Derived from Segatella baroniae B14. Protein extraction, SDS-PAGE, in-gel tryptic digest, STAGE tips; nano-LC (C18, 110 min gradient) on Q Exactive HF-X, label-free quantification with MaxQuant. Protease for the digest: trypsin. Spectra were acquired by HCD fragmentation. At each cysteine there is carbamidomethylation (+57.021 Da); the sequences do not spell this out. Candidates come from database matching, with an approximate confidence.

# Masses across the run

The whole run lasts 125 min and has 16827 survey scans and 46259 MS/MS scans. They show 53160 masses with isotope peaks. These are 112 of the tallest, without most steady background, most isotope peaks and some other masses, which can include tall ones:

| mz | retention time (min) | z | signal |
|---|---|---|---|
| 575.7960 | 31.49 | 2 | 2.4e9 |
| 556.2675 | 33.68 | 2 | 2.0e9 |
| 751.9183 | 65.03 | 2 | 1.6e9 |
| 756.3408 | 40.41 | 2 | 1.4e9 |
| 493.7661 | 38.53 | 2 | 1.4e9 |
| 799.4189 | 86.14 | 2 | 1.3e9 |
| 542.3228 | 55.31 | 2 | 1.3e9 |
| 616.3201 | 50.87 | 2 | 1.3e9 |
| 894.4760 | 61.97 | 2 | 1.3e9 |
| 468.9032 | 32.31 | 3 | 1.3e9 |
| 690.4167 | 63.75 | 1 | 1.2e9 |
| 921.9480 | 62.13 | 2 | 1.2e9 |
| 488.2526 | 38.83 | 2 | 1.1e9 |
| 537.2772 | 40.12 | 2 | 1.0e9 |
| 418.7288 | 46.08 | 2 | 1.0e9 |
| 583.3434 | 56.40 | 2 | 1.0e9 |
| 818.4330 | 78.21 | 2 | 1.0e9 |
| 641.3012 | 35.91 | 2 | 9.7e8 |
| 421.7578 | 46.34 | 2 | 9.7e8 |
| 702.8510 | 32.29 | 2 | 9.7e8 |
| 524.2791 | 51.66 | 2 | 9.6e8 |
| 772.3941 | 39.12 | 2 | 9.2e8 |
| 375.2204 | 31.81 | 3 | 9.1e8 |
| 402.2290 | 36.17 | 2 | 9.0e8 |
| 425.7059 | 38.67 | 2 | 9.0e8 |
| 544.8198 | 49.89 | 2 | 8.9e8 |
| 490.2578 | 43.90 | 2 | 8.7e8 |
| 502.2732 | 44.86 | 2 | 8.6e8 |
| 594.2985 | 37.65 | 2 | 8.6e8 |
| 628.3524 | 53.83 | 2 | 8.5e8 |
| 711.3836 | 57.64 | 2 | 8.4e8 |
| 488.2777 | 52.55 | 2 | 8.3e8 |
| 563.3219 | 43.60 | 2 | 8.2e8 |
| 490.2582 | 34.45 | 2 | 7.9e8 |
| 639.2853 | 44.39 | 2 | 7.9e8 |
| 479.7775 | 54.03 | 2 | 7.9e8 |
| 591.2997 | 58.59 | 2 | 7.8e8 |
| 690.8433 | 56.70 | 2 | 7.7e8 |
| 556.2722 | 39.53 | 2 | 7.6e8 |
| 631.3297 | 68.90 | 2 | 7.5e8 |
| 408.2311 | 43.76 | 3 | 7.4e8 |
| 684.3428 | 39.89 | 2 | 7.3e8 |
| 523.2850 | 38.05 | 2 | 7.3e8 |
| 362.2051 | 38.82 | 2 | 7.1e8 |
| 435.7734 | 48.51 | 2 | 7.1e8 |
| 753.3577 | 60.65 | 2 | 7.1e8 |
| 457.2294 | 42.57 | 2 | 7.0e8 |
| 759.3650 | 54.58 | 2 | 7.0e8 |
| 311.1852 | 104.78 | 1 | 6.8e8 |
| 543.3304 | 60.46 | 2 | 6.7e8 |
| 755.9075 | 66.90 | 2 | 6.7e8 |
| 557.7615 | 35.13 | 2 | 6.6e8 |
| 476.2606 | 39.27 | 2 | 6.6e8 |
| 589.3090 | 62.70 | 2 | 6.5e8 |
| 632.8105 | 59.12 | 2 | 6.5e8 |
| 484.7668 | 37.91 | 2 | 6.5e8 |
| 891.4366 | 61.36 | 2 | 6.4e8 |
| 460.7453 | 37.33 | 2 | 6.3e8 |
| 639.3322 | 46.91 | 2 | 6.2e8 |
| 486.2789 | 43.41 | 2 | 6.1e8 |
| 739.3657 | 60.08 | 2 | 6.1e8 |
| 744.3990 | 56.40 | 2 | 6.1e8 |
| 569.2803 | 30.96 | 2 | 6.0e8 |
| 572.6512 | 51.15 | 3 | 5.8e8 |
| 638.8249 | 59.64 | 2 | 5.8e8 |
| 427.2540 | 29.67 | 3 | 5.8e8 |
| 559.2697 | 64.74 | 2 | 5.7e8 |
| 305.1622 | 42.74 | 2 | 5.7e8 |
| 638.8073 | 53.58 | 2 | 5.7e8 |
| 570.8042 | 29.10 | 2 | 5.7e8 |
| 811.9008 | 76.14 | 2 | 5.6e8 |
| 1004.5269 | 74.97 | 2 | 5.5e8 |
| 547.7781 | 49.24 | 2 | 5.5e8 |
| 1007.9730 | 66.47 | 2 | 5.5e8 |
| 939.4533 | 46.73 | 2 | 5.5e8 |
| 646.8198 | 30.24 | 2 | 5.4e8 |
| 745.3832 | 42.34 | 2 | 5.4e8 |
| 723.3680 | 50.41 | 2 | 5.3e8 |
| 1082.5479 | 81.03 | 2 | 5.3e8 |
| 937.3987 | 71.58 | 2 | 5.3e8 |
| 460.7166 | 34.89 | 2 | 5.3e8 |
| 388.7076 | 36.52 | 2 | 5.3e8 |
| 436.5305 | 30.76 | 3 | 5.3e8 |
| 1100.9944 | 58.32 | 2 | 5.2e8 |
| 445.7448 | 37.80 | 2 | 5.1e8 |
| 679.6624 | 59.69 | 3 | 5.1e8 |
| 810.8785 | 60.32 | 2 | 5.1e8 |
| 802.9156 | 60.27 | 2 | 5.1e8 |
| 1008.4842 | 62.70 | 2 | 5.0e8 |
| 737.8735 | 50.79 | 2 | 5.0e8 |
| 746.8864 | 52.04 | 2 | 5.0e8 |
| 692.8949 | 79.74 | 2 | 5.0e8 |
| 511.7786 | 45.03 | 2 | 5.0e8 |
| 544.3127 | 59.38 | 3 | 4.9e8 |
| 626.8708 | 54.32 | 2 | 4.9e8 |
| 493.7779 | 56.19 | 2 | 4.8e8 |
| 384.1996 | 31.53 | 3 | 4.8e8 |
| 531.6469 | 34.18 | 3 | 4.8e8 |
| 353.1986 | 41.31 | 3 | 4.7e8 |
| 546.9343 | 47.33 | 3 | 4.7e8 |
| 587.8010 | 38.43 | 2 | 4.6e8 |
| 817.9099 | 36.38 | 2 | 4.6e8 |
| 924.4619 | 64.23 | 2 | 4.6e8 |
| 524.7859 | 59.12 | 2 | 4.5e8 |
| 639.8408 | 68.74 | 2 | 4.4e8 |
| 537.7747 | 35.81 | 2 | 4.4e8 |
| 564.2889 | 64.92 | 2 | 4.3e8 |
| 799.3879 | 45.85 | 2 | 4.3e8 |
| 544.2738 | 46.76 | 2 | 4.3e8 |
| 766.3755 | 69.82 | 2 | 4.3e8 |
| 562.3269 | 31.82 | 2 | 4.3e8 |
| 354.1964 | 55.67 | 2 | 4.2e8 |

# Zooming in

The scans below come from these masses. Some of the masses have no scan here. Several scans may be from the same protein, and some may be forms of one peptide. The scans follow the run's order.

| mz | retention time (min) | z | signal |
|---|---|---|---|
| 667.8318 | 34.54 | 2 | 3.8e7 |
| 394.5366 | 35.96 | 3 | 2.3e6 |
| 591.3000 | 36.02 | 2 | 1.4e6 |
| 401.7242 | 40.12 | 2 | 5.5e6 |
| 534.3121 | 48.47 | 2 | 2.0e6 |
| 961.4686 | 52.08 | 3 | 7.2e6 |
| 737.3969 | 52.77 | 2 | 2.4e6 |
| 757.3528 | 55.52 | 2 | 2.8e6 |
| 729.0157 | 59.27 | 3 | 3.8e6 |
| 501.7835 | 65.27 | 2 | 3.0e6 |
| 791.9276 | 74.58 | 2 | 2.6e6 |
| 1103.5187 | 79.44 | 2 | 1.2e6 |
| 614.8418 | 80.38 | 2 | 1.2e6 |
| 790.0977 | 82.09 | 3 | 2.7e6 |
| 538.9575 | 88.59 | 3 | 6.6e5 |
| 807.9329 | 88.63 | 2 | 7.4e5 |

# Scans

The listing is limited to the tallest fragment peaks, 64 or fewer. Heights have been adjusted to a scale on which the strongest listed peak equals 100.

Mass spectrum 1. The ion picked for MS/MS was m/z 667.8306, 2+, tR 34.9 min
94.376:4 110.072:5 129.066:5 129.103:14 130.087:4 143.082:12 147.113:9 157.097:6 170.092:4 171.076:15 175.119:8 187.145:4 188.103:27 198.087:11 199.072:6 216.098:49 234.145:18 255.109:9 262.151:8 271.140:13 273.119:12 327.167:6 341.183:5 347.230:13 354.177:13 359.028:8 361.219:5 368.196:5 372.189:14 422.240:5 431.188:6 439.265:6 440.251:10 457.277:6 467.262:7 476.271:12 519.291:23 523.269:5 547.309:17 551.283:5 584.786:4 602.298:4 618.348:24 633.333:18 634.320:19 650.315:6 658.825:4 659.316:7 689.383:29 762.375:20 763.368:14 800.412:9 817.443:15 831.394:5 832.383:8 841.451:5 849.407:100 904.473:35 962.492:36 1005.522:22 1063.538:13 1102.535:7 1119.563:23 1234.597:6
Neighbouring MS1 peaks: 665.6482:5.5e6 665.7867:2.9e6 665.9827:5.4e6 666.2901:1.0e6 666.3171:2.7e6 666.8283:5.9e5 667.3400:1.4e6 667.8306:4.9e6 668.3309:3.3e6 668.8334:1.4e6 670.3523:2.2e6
Fragment assignments: 147.113: y1 +K | 234.145: y2 +S | 347.230: y3 +L | 476.271: y4 +E | 547.309: y5 +A | 618.348: y6 +A | 689.383: y7 +A | 817.443: y8 +Q | 904.473: y9 +S | 1005.522: y10 +T | 1119.563: y11 +N | 216.098: b2 +NT | 431.188: b4 +NT | 129.103: y1-H2O | 130.087: y1-NH3 | 800.412: y8-NH3 | 1102.535: y11-NH3 | 551.283: y11-H2O²⁺ | 602.298: y12-NH3²⁺ | 198.087: b2-H2O | 199.072: b2-NH3 | 188.103: a2 | 658.825: p-H2O²⁺ | 659.316: p-NH3²⁺ | 143.082: int. AA
Leading candidate: NTNTSQAAAELSK (confident, 99%)
Source protein: Xylulokinase (PBR_2548, D8DYQ3, Segatella baroniae)
Probably co-isolated: VGNTLSENGTVSR (2+), giving 157.097: b2 | 175.119: y1 | 262.151: y2 | 271.140: b3 | 361.219: y3 | 372.189: b4 | 519.291: y5 | 633.333: y6 | 762.375: y7 | 849.407: y8 | 962.492: y9 | 1063.538: y10 | 1234.597: y12

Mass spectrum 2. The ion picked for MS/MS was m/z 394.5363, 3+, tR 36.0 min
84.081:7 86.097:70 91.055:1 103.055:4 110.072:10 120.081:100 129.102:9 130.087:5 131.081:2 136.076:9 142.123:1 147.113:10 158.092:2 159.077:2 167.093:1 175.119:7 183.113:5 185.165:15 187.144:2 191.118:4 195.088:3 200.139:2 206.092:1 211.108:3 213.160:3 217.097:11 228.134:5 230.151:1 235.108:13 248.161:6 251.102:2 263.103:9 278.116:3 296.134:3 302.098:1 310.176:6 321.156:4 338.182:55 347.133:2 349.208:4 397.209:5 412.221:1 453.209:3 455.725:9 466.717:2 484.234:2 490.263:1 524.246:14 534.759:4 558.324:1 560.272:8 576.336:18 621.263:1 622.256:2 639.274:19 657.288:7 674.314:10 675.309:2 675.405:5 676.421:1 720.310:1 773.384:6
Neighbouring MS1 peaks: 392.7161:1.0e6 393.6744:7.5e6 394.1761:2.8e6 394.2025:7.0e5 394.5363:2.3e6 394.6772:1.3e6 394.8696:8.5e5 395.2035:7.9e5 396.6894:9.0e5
Fragment assignments: 147.113: y1 +K | 248.161: y2 +T | 349.208: y3 +T | 773.384: y7 | 455.725: y8²⁺ +H | 484.234: y9²⁺ +G | 534.759: y10²⁺ +T | 129.102: y1-H2O | 130.087: y1-NH3 | 230.151: y2-H2O | 187.144: a2 | 131.081: int. TG-CO | 159.077: int. TG | 167.093: int. GH-CO | 195.088: int. GH | 278.116: int. GGY | 296.134: int. TGH | 84.081: imm(K-NH3) | 86.097: imm(L/I) | 110.072: imm(H) | 120.081: imm(F) | 136.076: imm(Y)
Leading candidate: ITGHGGYFTTK (confident, 99%)
Source protein: Xylulokinase (PBR_2548, D8DYQ3, Segatella baroniae)

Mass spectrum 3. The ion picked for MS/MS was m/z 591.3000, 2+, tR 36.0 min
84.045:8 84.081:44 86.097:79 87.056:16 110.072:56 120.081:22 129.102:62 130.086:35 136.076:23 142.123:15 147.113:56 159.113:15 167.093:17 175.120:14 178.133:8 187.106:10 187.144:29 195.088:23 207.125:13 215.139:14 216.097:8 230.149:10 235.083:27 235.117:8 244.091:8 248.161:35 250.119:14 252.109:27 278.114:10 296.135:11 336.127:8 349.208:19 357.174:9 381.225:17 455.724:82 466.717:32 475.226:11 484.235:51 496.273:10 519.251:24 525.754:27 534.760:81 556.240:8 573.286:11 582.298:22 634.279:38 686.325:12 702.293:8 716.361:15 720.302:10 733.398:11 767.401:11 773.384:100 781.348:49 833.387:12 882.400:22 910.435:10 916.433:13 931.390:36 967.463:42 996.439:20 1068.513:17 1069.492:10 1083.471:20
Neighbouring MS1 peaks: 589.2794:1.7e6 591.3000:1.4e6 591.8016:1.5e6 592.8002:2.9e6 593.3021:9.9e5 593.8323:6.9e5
Same neutral mass as scan 2, in a different charge state and at about the same time. Shared peaks include scan 2's y1, y2, y3, y7, y8²⁺, y9²⁺ and y10²⁺.
Fragment assignments: 147.113: y1 +K | 248.161: y2 +T | 349.208: y3 +T | 496.273: y4 +F | 716.361: y6 +GY | 773.384: y7 +G | 910.435: y8 +H | 455.724: y8²⁺ | 967.463: y9 +G | 484.235: y9²⁺ | 1068.513: y10 +T | 534.760: y10²⁺ | 215.139: b2 +IT | 686.325: b7 | 833.387: b8 +F | 129.102: y1-H2O | 130.086: y1-NH3 | 230.149: y2-H2O | 475.226: y9-H2O²⁺ | 525.754: y10-H2O²⁺ | 916.433: b9-H2O | 187.144: a2 | 582.298: p-H2O²⁺ | 167.093: int. GH-CO | 195.088: int. GH | 252.109: int. GHG | 278.114: int. GGY | 296.135: int. TGH | 84.081: imm(K-NH3) | 86.097: imm(L/I) | 110.072: imm(H) | 120.081: imm(F) | 136.076: imm(Y)
Leading candidate: ITGHGGYFTTK (confident, 99%)
Source protein: Xylulokinase (PBR_2548, D8DYQ3, Segatella baroniae)

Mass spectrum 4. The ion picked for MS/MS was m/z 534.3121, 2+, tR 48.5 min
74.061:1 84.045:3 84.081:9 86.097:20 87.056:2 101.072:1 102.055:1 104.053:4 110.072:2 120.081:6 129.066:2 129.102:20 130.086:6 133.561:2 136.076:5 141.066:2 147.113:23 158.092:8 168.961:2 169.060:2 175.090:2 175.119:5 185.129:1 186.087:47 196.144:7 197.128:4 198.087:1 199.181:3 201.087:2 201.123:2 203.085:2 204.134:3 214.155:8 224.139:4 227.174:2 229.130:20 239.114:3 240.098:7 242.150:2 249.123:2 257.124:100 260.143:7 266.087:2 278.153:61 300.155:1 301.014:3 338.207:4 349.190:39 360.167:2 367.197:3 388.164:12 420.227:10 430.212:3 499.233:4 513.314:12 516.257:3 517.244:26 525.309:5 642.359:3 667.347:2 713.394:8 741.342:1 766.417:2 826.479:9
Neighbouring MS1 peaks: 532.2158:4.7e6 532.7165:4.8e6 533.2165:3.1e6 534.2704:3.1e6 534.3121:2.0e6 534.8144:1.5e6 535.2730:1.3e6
Fragment assignments: 175.119: y1 +R | 513.314: y4 +PIQ | 642.359: y5 +E | 713.394: y6 +A | 826.479: y7 +L | 242.150: b2 +QI | 158.092: y1-NH3 | 224.139: b2-H2O | 338.207: b3-NH3 | 101.072: a1 | 214.155: a2 | 525.309: p-H2O²⁺ | 84.045: imm(E-H2O) | 86.097: imm(L/I) | 102.055: imm(E)
Leading candidate: QILAEPIQR (confident, 99%)
Source protein: Mannose-1-phosphate guanylyltransferase (manC, D8DXB9, Segatella baroniae)

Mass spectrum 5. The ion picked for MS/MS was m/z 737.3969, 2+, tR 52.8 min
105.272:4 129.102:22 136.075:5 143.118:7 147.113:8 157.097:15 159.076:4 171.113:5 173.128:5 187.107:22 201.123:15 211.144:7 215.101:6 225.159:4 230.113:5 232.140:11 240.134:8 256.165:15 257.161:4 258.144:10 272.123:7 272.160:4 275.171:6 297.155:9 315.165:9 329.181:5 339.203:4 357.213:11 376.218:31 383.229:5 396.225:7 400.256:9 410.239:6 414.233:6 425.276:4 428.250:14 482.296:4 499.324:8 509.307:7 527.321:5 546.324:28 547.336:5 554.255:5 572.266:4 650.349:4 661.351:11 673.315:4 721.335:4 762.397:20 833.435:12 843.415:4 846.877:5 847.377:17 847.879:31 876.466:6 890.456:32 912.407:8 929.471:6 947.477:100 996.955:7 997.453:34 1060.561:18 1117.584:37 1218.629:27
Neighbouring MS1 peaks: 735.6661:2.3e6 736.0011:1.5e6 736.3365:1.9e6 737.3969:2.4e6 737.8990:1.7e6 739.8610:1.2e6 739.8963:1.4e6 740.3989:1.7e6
Fragment assignments: 147.113: y1 +K | 275.171: y2 +Q | 376.218: y3 +T | 546.324: y5 +GI | 661.351: y6 +D | 762.397: y7 +T | 833.435: y8 +A | 890.456: y9 +G | 947.477: y10 +G | 1060.561: y11 +L | 1117.584: y12 +G | 1218.629: y13 +T | 157.097: b2 +GV | 256.165: b3 +V | 357.213: b4 +T | 414.233: b5 +G | 527.321: b6 +L | 257.161: y2-H2O | 258.144: y2-NH3 | 929.471: y10-H2O | 650.349: y14-H2O²⁺ | 339.203: b4-H2O | 396.225: b5-H2O | 509.307: b6-H2O | 129.102: a2 | 499.324: a6 | 143.118: int. GL-CO | 159.076: int. TG | 171.113: int. GL | 173.128: int. VT-CO | 201.123: int. VT | 230.113: int. TQ | 272.160: int. TGL | 329.181: int. TGLG
Leading candidate: GVVTGLGGATDGITQK (confident, 99%)
Source protein: Formate--tetrahydrofolate ligase (fhs, D8DZC5, Segatella baroniae)

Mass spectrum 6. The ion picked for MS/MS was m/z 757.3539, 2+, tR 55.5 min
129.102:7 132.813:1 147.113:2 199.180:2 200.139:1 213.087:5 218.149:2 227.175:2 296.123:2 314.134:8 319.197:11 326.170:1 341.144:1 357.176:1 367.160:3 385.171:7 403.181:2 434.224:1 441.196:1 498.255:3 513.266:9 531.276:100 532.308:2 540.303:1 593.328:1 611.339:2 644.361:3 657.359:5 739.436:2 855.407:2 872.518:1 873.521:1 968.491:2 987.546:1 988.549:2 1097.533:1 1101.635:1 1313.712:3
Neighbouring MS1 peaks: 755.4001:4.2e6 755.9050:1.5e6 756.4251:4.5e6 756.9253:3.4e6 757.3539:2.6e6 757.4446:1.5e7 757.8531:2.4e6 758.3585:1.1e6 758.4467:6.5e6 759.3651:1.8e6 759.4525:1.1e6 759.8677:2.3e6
Fragment assignments: 147.113: y1 +K | 855.407: y7 | 968.491: y8 +L | 1097.533: y9 +E | 129.102: y1-H2O
Leading candidate: SSNQELSDYLETK (probable, 90%)
Source protein: Xylulokinase (PBR_2548, D8DYQ3, Segatella baroniae)

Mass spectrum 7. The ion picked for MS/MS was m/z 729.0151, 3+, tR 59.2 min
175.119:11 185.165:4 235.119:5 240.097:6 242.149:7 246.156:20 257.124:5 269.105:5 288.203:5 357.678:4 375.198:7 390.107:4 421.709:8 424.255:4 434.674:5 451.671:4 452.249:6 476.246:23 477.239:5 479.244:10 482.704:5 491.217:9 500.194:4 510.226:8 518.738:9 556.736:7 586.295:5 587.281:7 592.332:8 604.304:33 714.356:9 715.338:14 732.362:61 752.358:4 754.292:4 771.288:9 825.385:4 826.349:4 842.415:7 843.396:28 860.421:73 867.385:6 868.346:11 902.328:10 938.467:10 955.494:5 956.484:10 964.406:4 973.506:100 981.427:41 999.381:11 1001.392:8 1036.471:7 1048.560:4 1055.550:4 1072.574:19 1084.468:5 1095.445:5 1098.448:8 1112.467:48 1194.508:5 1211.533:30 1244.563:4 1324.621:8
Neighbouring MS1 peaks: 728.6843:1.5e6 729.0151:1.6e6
Fragment assignments: none made
Leading candidate: none found

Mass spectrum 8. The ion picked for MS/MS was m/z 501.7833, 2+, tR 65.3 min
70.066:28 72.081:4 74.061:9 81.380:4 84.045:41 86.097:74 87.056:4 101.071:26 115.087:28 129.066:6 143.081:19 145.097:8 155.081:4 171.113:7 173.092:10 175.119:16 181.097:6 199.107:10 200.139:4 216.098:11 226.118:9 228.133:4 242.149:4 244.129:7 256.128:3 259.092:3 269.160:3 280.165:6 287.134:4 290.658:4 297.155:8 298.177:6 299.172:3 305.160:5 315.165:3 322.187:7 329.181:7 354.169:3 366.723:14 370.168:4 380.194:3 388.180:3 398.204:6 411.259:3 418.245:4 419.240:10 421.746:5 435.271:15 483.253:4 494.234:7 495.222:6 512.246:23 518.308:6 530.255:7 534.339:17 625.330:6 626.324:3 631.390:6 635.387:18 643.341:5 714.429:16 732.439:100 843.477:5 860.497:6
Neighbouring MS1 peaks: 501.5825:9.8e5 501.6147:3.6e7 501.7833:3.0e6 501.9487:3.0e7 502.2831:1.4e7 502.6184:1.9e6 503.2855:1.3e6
Fragment assignments: 175.119: y1 +R | 322.187: y2 +F | 419.240: y3 +P | 518.308: y4 +V | 631.390: y5 +L | 259.092: b2 +EE | 305.160: y2-NH3 | 354.169: b3-H2O | 70.066: imm(P) | 72.081: imm(V) | 84.045: imm(E-H2O) | 86.097: imm(L/I)
Leading candidate: EEILVPFR (confident, 99%)
Source protein: Xylulokinase (PBR_2548, D8DYQ3, Segatella baroniae)
Probably co-isolated: AATATNLQPTVLFR (3+), giving 143.081: b2 | 244.129: b3 | 315.165: b4 | 435.271: y3 | 530.255: b6 | 534.339: y4 | 635.387: y5 | 643.341: b7 | 732.439: y6 | 860.497: y7

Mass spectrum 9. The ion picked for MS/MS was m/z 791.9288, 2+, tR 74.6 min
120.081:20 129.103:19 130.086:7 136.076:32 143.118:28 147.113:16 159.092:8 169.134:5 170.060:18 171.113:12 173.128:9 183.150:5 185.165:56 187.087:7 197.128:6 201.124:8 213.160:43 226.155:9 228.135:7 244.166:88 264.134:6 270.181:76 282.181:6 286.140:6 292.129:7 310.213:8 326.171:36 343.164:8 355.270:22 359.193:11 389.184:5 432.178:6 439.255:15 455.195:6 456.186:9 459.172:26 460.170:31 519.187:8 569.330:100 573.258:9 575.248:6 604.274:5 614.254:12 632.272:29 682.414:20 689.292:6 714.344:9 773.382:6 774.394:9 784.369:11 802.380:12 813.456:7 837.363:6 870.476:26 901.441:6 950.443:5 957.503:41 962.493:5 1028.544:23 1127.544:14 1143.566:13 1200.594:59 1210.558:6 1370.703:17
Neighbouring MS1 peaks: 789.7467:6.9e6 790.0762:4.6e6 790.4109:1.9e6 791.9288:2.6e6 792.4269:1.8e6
Fragment assignments: 147.113: y1 +K | 244.166: y2 +P | 359.193: y3 +D | 569.330: y5 +PI | 682.414: y6 +L | 813.456: y7 +M | 870.476: y8 +G | 957.503: y9 +S | 1028.544: y10 +A | 1143.566: y11 +D | 1200.594: y12 +G | 1370.703: y14 +GI | 213.160: b2 +VL | 270.181: b3 +G | 901.441: b10 | 129.103: y1-H2O | 130.086: y1-NH3 | 226.155: y2-H2O | 185.165: a2 | 143.118: int. LG-CO | 171.113: int. LG | 228.135: int. GIG | 286.140: int. IGD | 326.171: int. PID | 343.164: int. GIGD | 389.184: int. SGML | 439.255: int. LPID
Leading candidate: VLGIGDASGMLPIDPK (confident, 99%)
Source protein: Xylulokinase (PBR_2548, D8DYQ3, Segatella baroniae)

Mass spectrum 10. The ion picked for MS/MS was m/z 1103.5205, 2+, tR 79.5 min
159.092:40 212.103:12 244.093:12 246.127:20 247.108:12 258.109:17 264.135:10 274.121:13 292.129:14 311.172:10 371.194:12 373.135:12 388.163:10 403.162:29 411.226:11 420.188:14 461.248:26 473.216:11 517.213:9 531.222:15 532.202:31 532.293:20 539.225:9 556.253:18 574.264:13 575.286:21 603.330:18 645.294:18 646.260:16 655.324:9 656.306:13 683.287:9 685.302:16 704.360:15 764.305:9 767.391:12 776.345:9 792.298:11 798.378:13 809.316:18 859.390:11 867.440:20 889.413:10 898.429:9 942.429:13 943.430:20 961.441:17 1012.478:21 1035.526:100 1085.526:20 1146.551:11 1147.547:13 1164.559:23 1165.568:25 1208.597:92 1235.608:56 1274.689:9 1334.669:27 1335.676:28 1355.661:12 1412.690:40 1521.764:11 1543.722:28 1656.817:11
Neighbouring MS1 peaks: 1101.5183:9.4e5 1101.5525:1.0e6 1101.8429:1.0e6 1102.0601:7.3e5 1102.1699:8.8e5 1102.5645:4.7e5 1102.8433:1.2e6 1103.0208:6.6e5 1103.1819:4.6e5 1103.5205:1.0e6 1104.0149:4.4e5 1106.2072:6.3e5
Fragment assignments: 411.226: y3 +YTK | 767.391: y6 +NEI | 898.429: y7 +M | 1012.478: y8 +N | 1208.597: y10 +PV | 1355.661: y11 +F | 1412.690: y12 +G | 1543.722: y13 +M | 1656.817: y14 +L | 292.129: b2 +QY | 420.188: b3 +Q | 274.121: b2-H2O | 403.162: b3-NH3 | 531.222: b4-H2O | 532.202: b4-NH3 | 645.294: b5-NH3 | 264.135: a2 | 311.172: int. PVN | 371.194: int. QEL | 556.253: int. PVNMN | 685.302: int. PVNMNE
Leading candidate: QYQELMGFPVNMNEIYTK as its M+1 isotope (confident, 99%)
Source protein: Xylulokinase (PBR_2548, D8DYQ3, Segatella baroniae)

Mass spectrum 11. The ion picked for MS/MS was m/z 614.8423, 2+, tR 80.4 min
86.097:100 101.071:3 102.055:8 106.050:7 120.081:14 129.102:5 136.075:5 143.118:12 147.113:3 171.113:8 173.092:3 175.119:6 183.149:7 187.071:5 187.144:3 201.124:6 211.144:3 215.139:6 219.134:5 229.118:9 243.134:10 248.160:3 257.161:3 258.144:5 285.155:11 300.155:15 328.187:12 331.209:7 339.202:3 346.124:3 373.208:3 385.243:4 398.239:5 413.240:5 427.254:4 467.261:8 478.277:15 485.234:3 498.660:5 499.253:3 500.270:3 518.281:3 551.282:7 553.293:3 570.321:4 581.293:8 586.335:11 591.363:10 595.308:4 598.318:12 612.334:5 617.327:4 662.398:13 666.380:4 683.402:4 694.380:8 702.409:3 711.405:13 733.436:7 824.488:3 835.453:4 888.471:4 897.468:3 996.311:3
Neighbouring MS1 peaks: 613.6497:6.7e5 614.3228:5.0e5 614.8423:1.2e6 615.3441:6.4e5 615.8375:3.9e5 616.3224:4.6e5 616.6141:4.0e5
Fragment assignments: 106.050: y1 +S | 219.134: y2 +L | 518.281: y5 +IEG | 229.118: b2 +ID | 328.187: b3 +V | 427.254: b4 +V | 598.318: b6 +NG | 711.405: b7 +I | 824.488: b8 +I | 258.144: y3-H2O | 500.270: y5-H2O | 581.293: b6-NH3 | 694.380: b7-NH3 | 201.124: a2 | 570.321: a6 | 143.118: int. GI-CO | 171.113: int. GI | 187.071: int. EG | 215.139: int. IE-CO | 243.134: int. IE | 285.155: int. NGI | 300.155: int. IEG | 398.239: int. NGII | 413.240: int. GIIE | 86.097: imm(L/I) | 102.055: imm(E)
Leading candidate: IDVVNGIIEGLS (confident, 99%)
Source protein: Formate--tetrahydrofolate ligase (fhs, D8DZC5, Segatella baroniae)

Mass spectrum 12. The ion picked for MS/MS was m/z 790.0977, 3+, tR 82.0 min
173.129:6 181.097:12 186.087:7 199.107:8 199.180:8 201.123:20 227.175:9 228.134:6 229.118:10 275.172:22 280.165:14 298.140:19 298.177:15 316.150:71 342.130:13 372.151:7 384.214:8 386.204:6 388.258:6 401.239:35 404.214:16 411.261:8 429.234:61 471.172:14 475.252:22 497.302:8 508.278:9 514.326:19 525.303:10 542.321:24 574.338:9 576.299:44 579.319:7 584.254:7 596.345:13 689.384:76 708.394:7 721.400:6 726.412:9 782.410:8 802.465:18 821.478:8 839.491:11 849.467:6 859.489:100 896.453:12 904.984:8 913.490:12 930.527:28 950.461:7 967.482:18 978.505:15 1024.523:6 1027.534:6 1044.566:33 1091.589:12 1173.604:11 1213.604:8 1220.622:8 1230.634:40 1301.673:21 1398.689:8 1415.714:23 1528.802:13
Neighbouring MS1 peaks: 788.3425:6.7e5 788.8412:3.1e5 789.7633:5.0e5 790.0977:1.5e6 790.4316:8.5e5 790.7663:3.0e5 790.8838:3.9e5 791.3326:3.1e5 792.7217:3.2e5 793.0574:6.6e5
Fragment assignments: 275.172: y3 +GAK | 404.214: y4 +E | 475.252: y5 +A | 576.299: y6 +T | 689.384: y7 +L | 802.465: y8 +I | 859.489: y9 +G | 930.527: y10 +A | 1044.566: y11 +N | 1173.604: y12 +E | 1230.634: y13 +G | 1301.673: y14 +A | 1415.714: y15 +N | 1528.802: y16 +L | 913.490: y19²⁺ +PTV | 201.123: b2 +LS | 316.150: b3 +D | 429.234: b4 +I | 542.321: b5 +L | 839.491: b8 +PTV | 386.204: y4-H2O | 1027.534: y11-NH3 | 1213.604: y13-NH3 | 1398.689: y15-NH3 | 298.140: b3-H2O | 821.478: b8-H2O | 173.129: a2 | 401.239: a4 | 514.326: a5 | 181.097: int. PT-H2O | 186.087: int. NA | 199.107: int. PT | 199.180: int. IL-CO | 227.175: int. IL | 228.134: int. LN | 229.118: int. DI | 280.165: int. PTV-H2O | 298.177: int. PTV | 372.151: int. NAGE | 411.261: int. LPTV | 525.303: int. PTVLN | 596.345: int. PTVLNA
Leading candidate: LSDILPTVLNAGENAGILTAEGAK as its M+1 isotope (confident, 99%)
Source protein: Xylulokinase (PBR_2548, D8DYQ3, Segatella baroniae)

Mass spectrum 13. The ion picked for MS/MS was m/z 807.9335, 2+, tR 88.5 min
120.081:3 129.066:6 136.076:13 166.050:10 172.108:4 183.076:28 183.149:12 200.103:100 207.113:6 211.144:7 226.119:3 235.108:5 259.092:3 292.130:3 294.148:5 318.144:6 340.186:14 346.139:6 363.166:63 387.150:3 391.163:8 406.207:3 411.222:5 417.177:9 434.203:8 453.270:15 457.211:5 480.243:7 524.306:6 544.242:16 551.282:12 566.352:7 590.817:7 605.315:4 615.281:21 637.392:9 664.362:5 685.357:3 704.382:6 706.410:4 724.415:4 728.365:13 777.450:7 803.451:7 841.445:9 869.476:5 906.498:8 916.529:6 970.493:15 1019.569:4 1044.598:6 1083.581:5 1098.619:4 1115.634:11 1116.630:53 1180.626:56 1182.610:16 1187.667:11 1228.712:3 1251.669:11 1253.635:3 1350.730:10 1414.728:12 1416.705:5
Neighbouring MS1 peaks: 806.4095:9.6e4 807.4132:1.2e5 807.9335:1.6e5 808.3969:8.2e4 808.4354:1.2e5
Fragment assignments: 605.315: y5 | 704.382: y6 +V | 803.451: y7 +V | 916.529: y8 +L | 1044.598: y9 +Q | 1115.634: y10 +A | 1228.712: y11 +L | 129.066: b2 +GA | 387.150: b4 +EE | 1098.619: y10-NH3
Leading candidate: GAEELAQLVVDTIEK (probable, 90%)
Source protein: Formate--tetrahydrofolate ligase (fhs, D8DZC5, Segatella baroniae)
Probably co-isolated: AQYAPIELIASYM[+15.9949]K (2+), giving 200.103: b2 | 294.148: y2 | 363.166: b3 | 434.203: b4 | 457.211: y3 | 544.242: y4 | 615.281: y5 | 728.365: y6 | 841.445: y7 | 970.493: y8 | 1083.581: y9 | 1180.626: y10 | 1251.669: y11 | 1414.728: y12

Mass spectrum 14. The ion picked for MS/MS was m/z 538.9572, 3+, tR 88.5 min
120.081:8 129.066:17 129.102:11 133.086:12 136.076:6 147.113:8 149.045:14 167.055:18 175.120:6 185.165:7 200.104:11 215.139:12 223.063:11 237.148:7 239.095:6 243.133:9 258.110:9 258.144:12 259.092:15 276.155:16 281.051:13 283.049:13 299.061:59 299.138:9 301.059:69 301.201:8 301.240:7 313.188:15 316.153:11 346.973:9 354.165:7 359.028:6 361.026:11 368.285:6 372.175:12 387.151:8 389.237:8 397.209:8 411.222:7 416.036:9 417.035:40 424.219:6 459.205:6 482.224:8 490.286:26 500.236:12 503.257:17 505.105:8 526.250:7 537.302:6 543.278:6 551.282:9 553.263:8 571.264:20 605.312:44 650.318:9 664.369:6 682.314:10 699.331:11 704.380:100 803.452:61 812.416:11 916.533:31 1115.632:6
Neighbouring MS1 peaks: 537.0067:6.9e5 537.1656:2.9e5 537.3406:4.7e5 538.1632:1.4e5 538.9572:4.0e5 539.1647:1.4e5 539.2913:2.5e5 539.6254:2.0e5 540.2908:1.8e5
Same neutral mass as scan 13, in a different charge state and at about the same time. Recurring here: that scan's b2, b4, y5, y6, y7, y8 and y10.
Fragment assignments: 147.113: y1 +K | 276.155: y2 +E | 389.237: y3 +I | 490.286: y4 +T | 605.312: y5 +D | 704.380: y6 +V | 803.452: y7 +V | 916.533: y8 +L | 1115.632: y10 +AQ | 129.066: b2 +GA | 258.110: b3 +E | 387.151: b4 +E | 500.236: b5 +L | 699.331: b7 +AQ | 812.416: b8 +L | 129.102: y1-H2O | 258.144: y2-H2O | 482.224: b5-H2O | 553.263: b6-H2O | 200.104: int. AQ | 215.139: int. TI | 243.133: int. EL | 259.092: int. EE | 313.188: int. LAQ | 354.165: int. EEL-H2O | 372.175: int. EEL | 459.205: int. DTIE
Leading candidate: GAEELAQLVVDTIEK (confident, 99%)
Source protein: Formate--tetrahydrofolate ligase (fhs, D8DZC5, Segatella baroniae)

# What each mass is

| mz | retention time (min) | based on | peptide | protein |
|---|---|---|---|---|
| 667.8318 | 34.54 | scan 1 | NTNTSQAAAELSK | Xylulokinase (D8DYQ3) |
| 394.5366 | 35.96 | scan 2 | ITGHGGYFTTK | Xylulokinase (D8DYQ3) |
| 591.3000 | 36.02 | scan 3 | ITGHGGYFTTK | Xylulokinase (D8DYQ3) |
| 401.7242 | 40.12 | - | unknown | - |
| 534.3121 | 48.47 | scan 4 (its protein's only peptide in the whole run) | QILAEPIQR | manC (rests on one peptide) |
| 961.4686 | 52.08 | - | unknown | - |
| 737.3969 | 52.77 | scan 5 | GVVTGLGGATDGITQK | fhs |
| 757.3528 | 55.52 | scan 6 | SSNQELSDYLETK | Xylulokinase (D8DYQ3) |
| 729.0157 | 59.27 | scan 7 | unknown | - |
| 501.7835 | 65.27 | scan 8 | EEILVPFR | Xylulokinase (D8DYQ3) |
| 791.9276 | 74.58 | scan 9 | VLGIGDASGMLPIDPK | Xylulokinase (D8DYQ3) |
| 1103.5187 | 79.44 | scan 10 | QYQELMGFPVNMNEIYTK as its M+1 isotope | Xylulokinase (D8DYQ3) |
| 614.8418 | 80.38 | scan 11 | IDVVNGIIEGLS | fhs |
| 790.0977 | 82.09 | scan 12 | LSDILPTVLNAGENAGILTAEGAK as its M+1 isotope | Xylulokinase (D8DYQ3) |
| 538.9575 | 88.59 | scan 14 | GAEELAQLVVDTIEK | fhs |
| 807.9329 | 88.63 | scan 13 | GAEELAQLVVDTIEK | fhs |

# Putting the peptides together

- Scans 1, 2, 3, 6, 8, 9, 10 and 12: 7 peptides of Xylulokinase (PBR_2548, D8DYQ3, Segatella baroniae). These scans cover residues 103-110, 114-126, 174-189, 214-237, 330-347, 426-436 and 476-488 of its 532 residues.
- Scans 5, 11, 13 and 14: 3 peptides of Formate--tetrahydrofolate ligase (fhs, D8DZC5, Segatella baroniae). These scans cover residues 175-190, 414-428 and 544-555 of its 555 residues.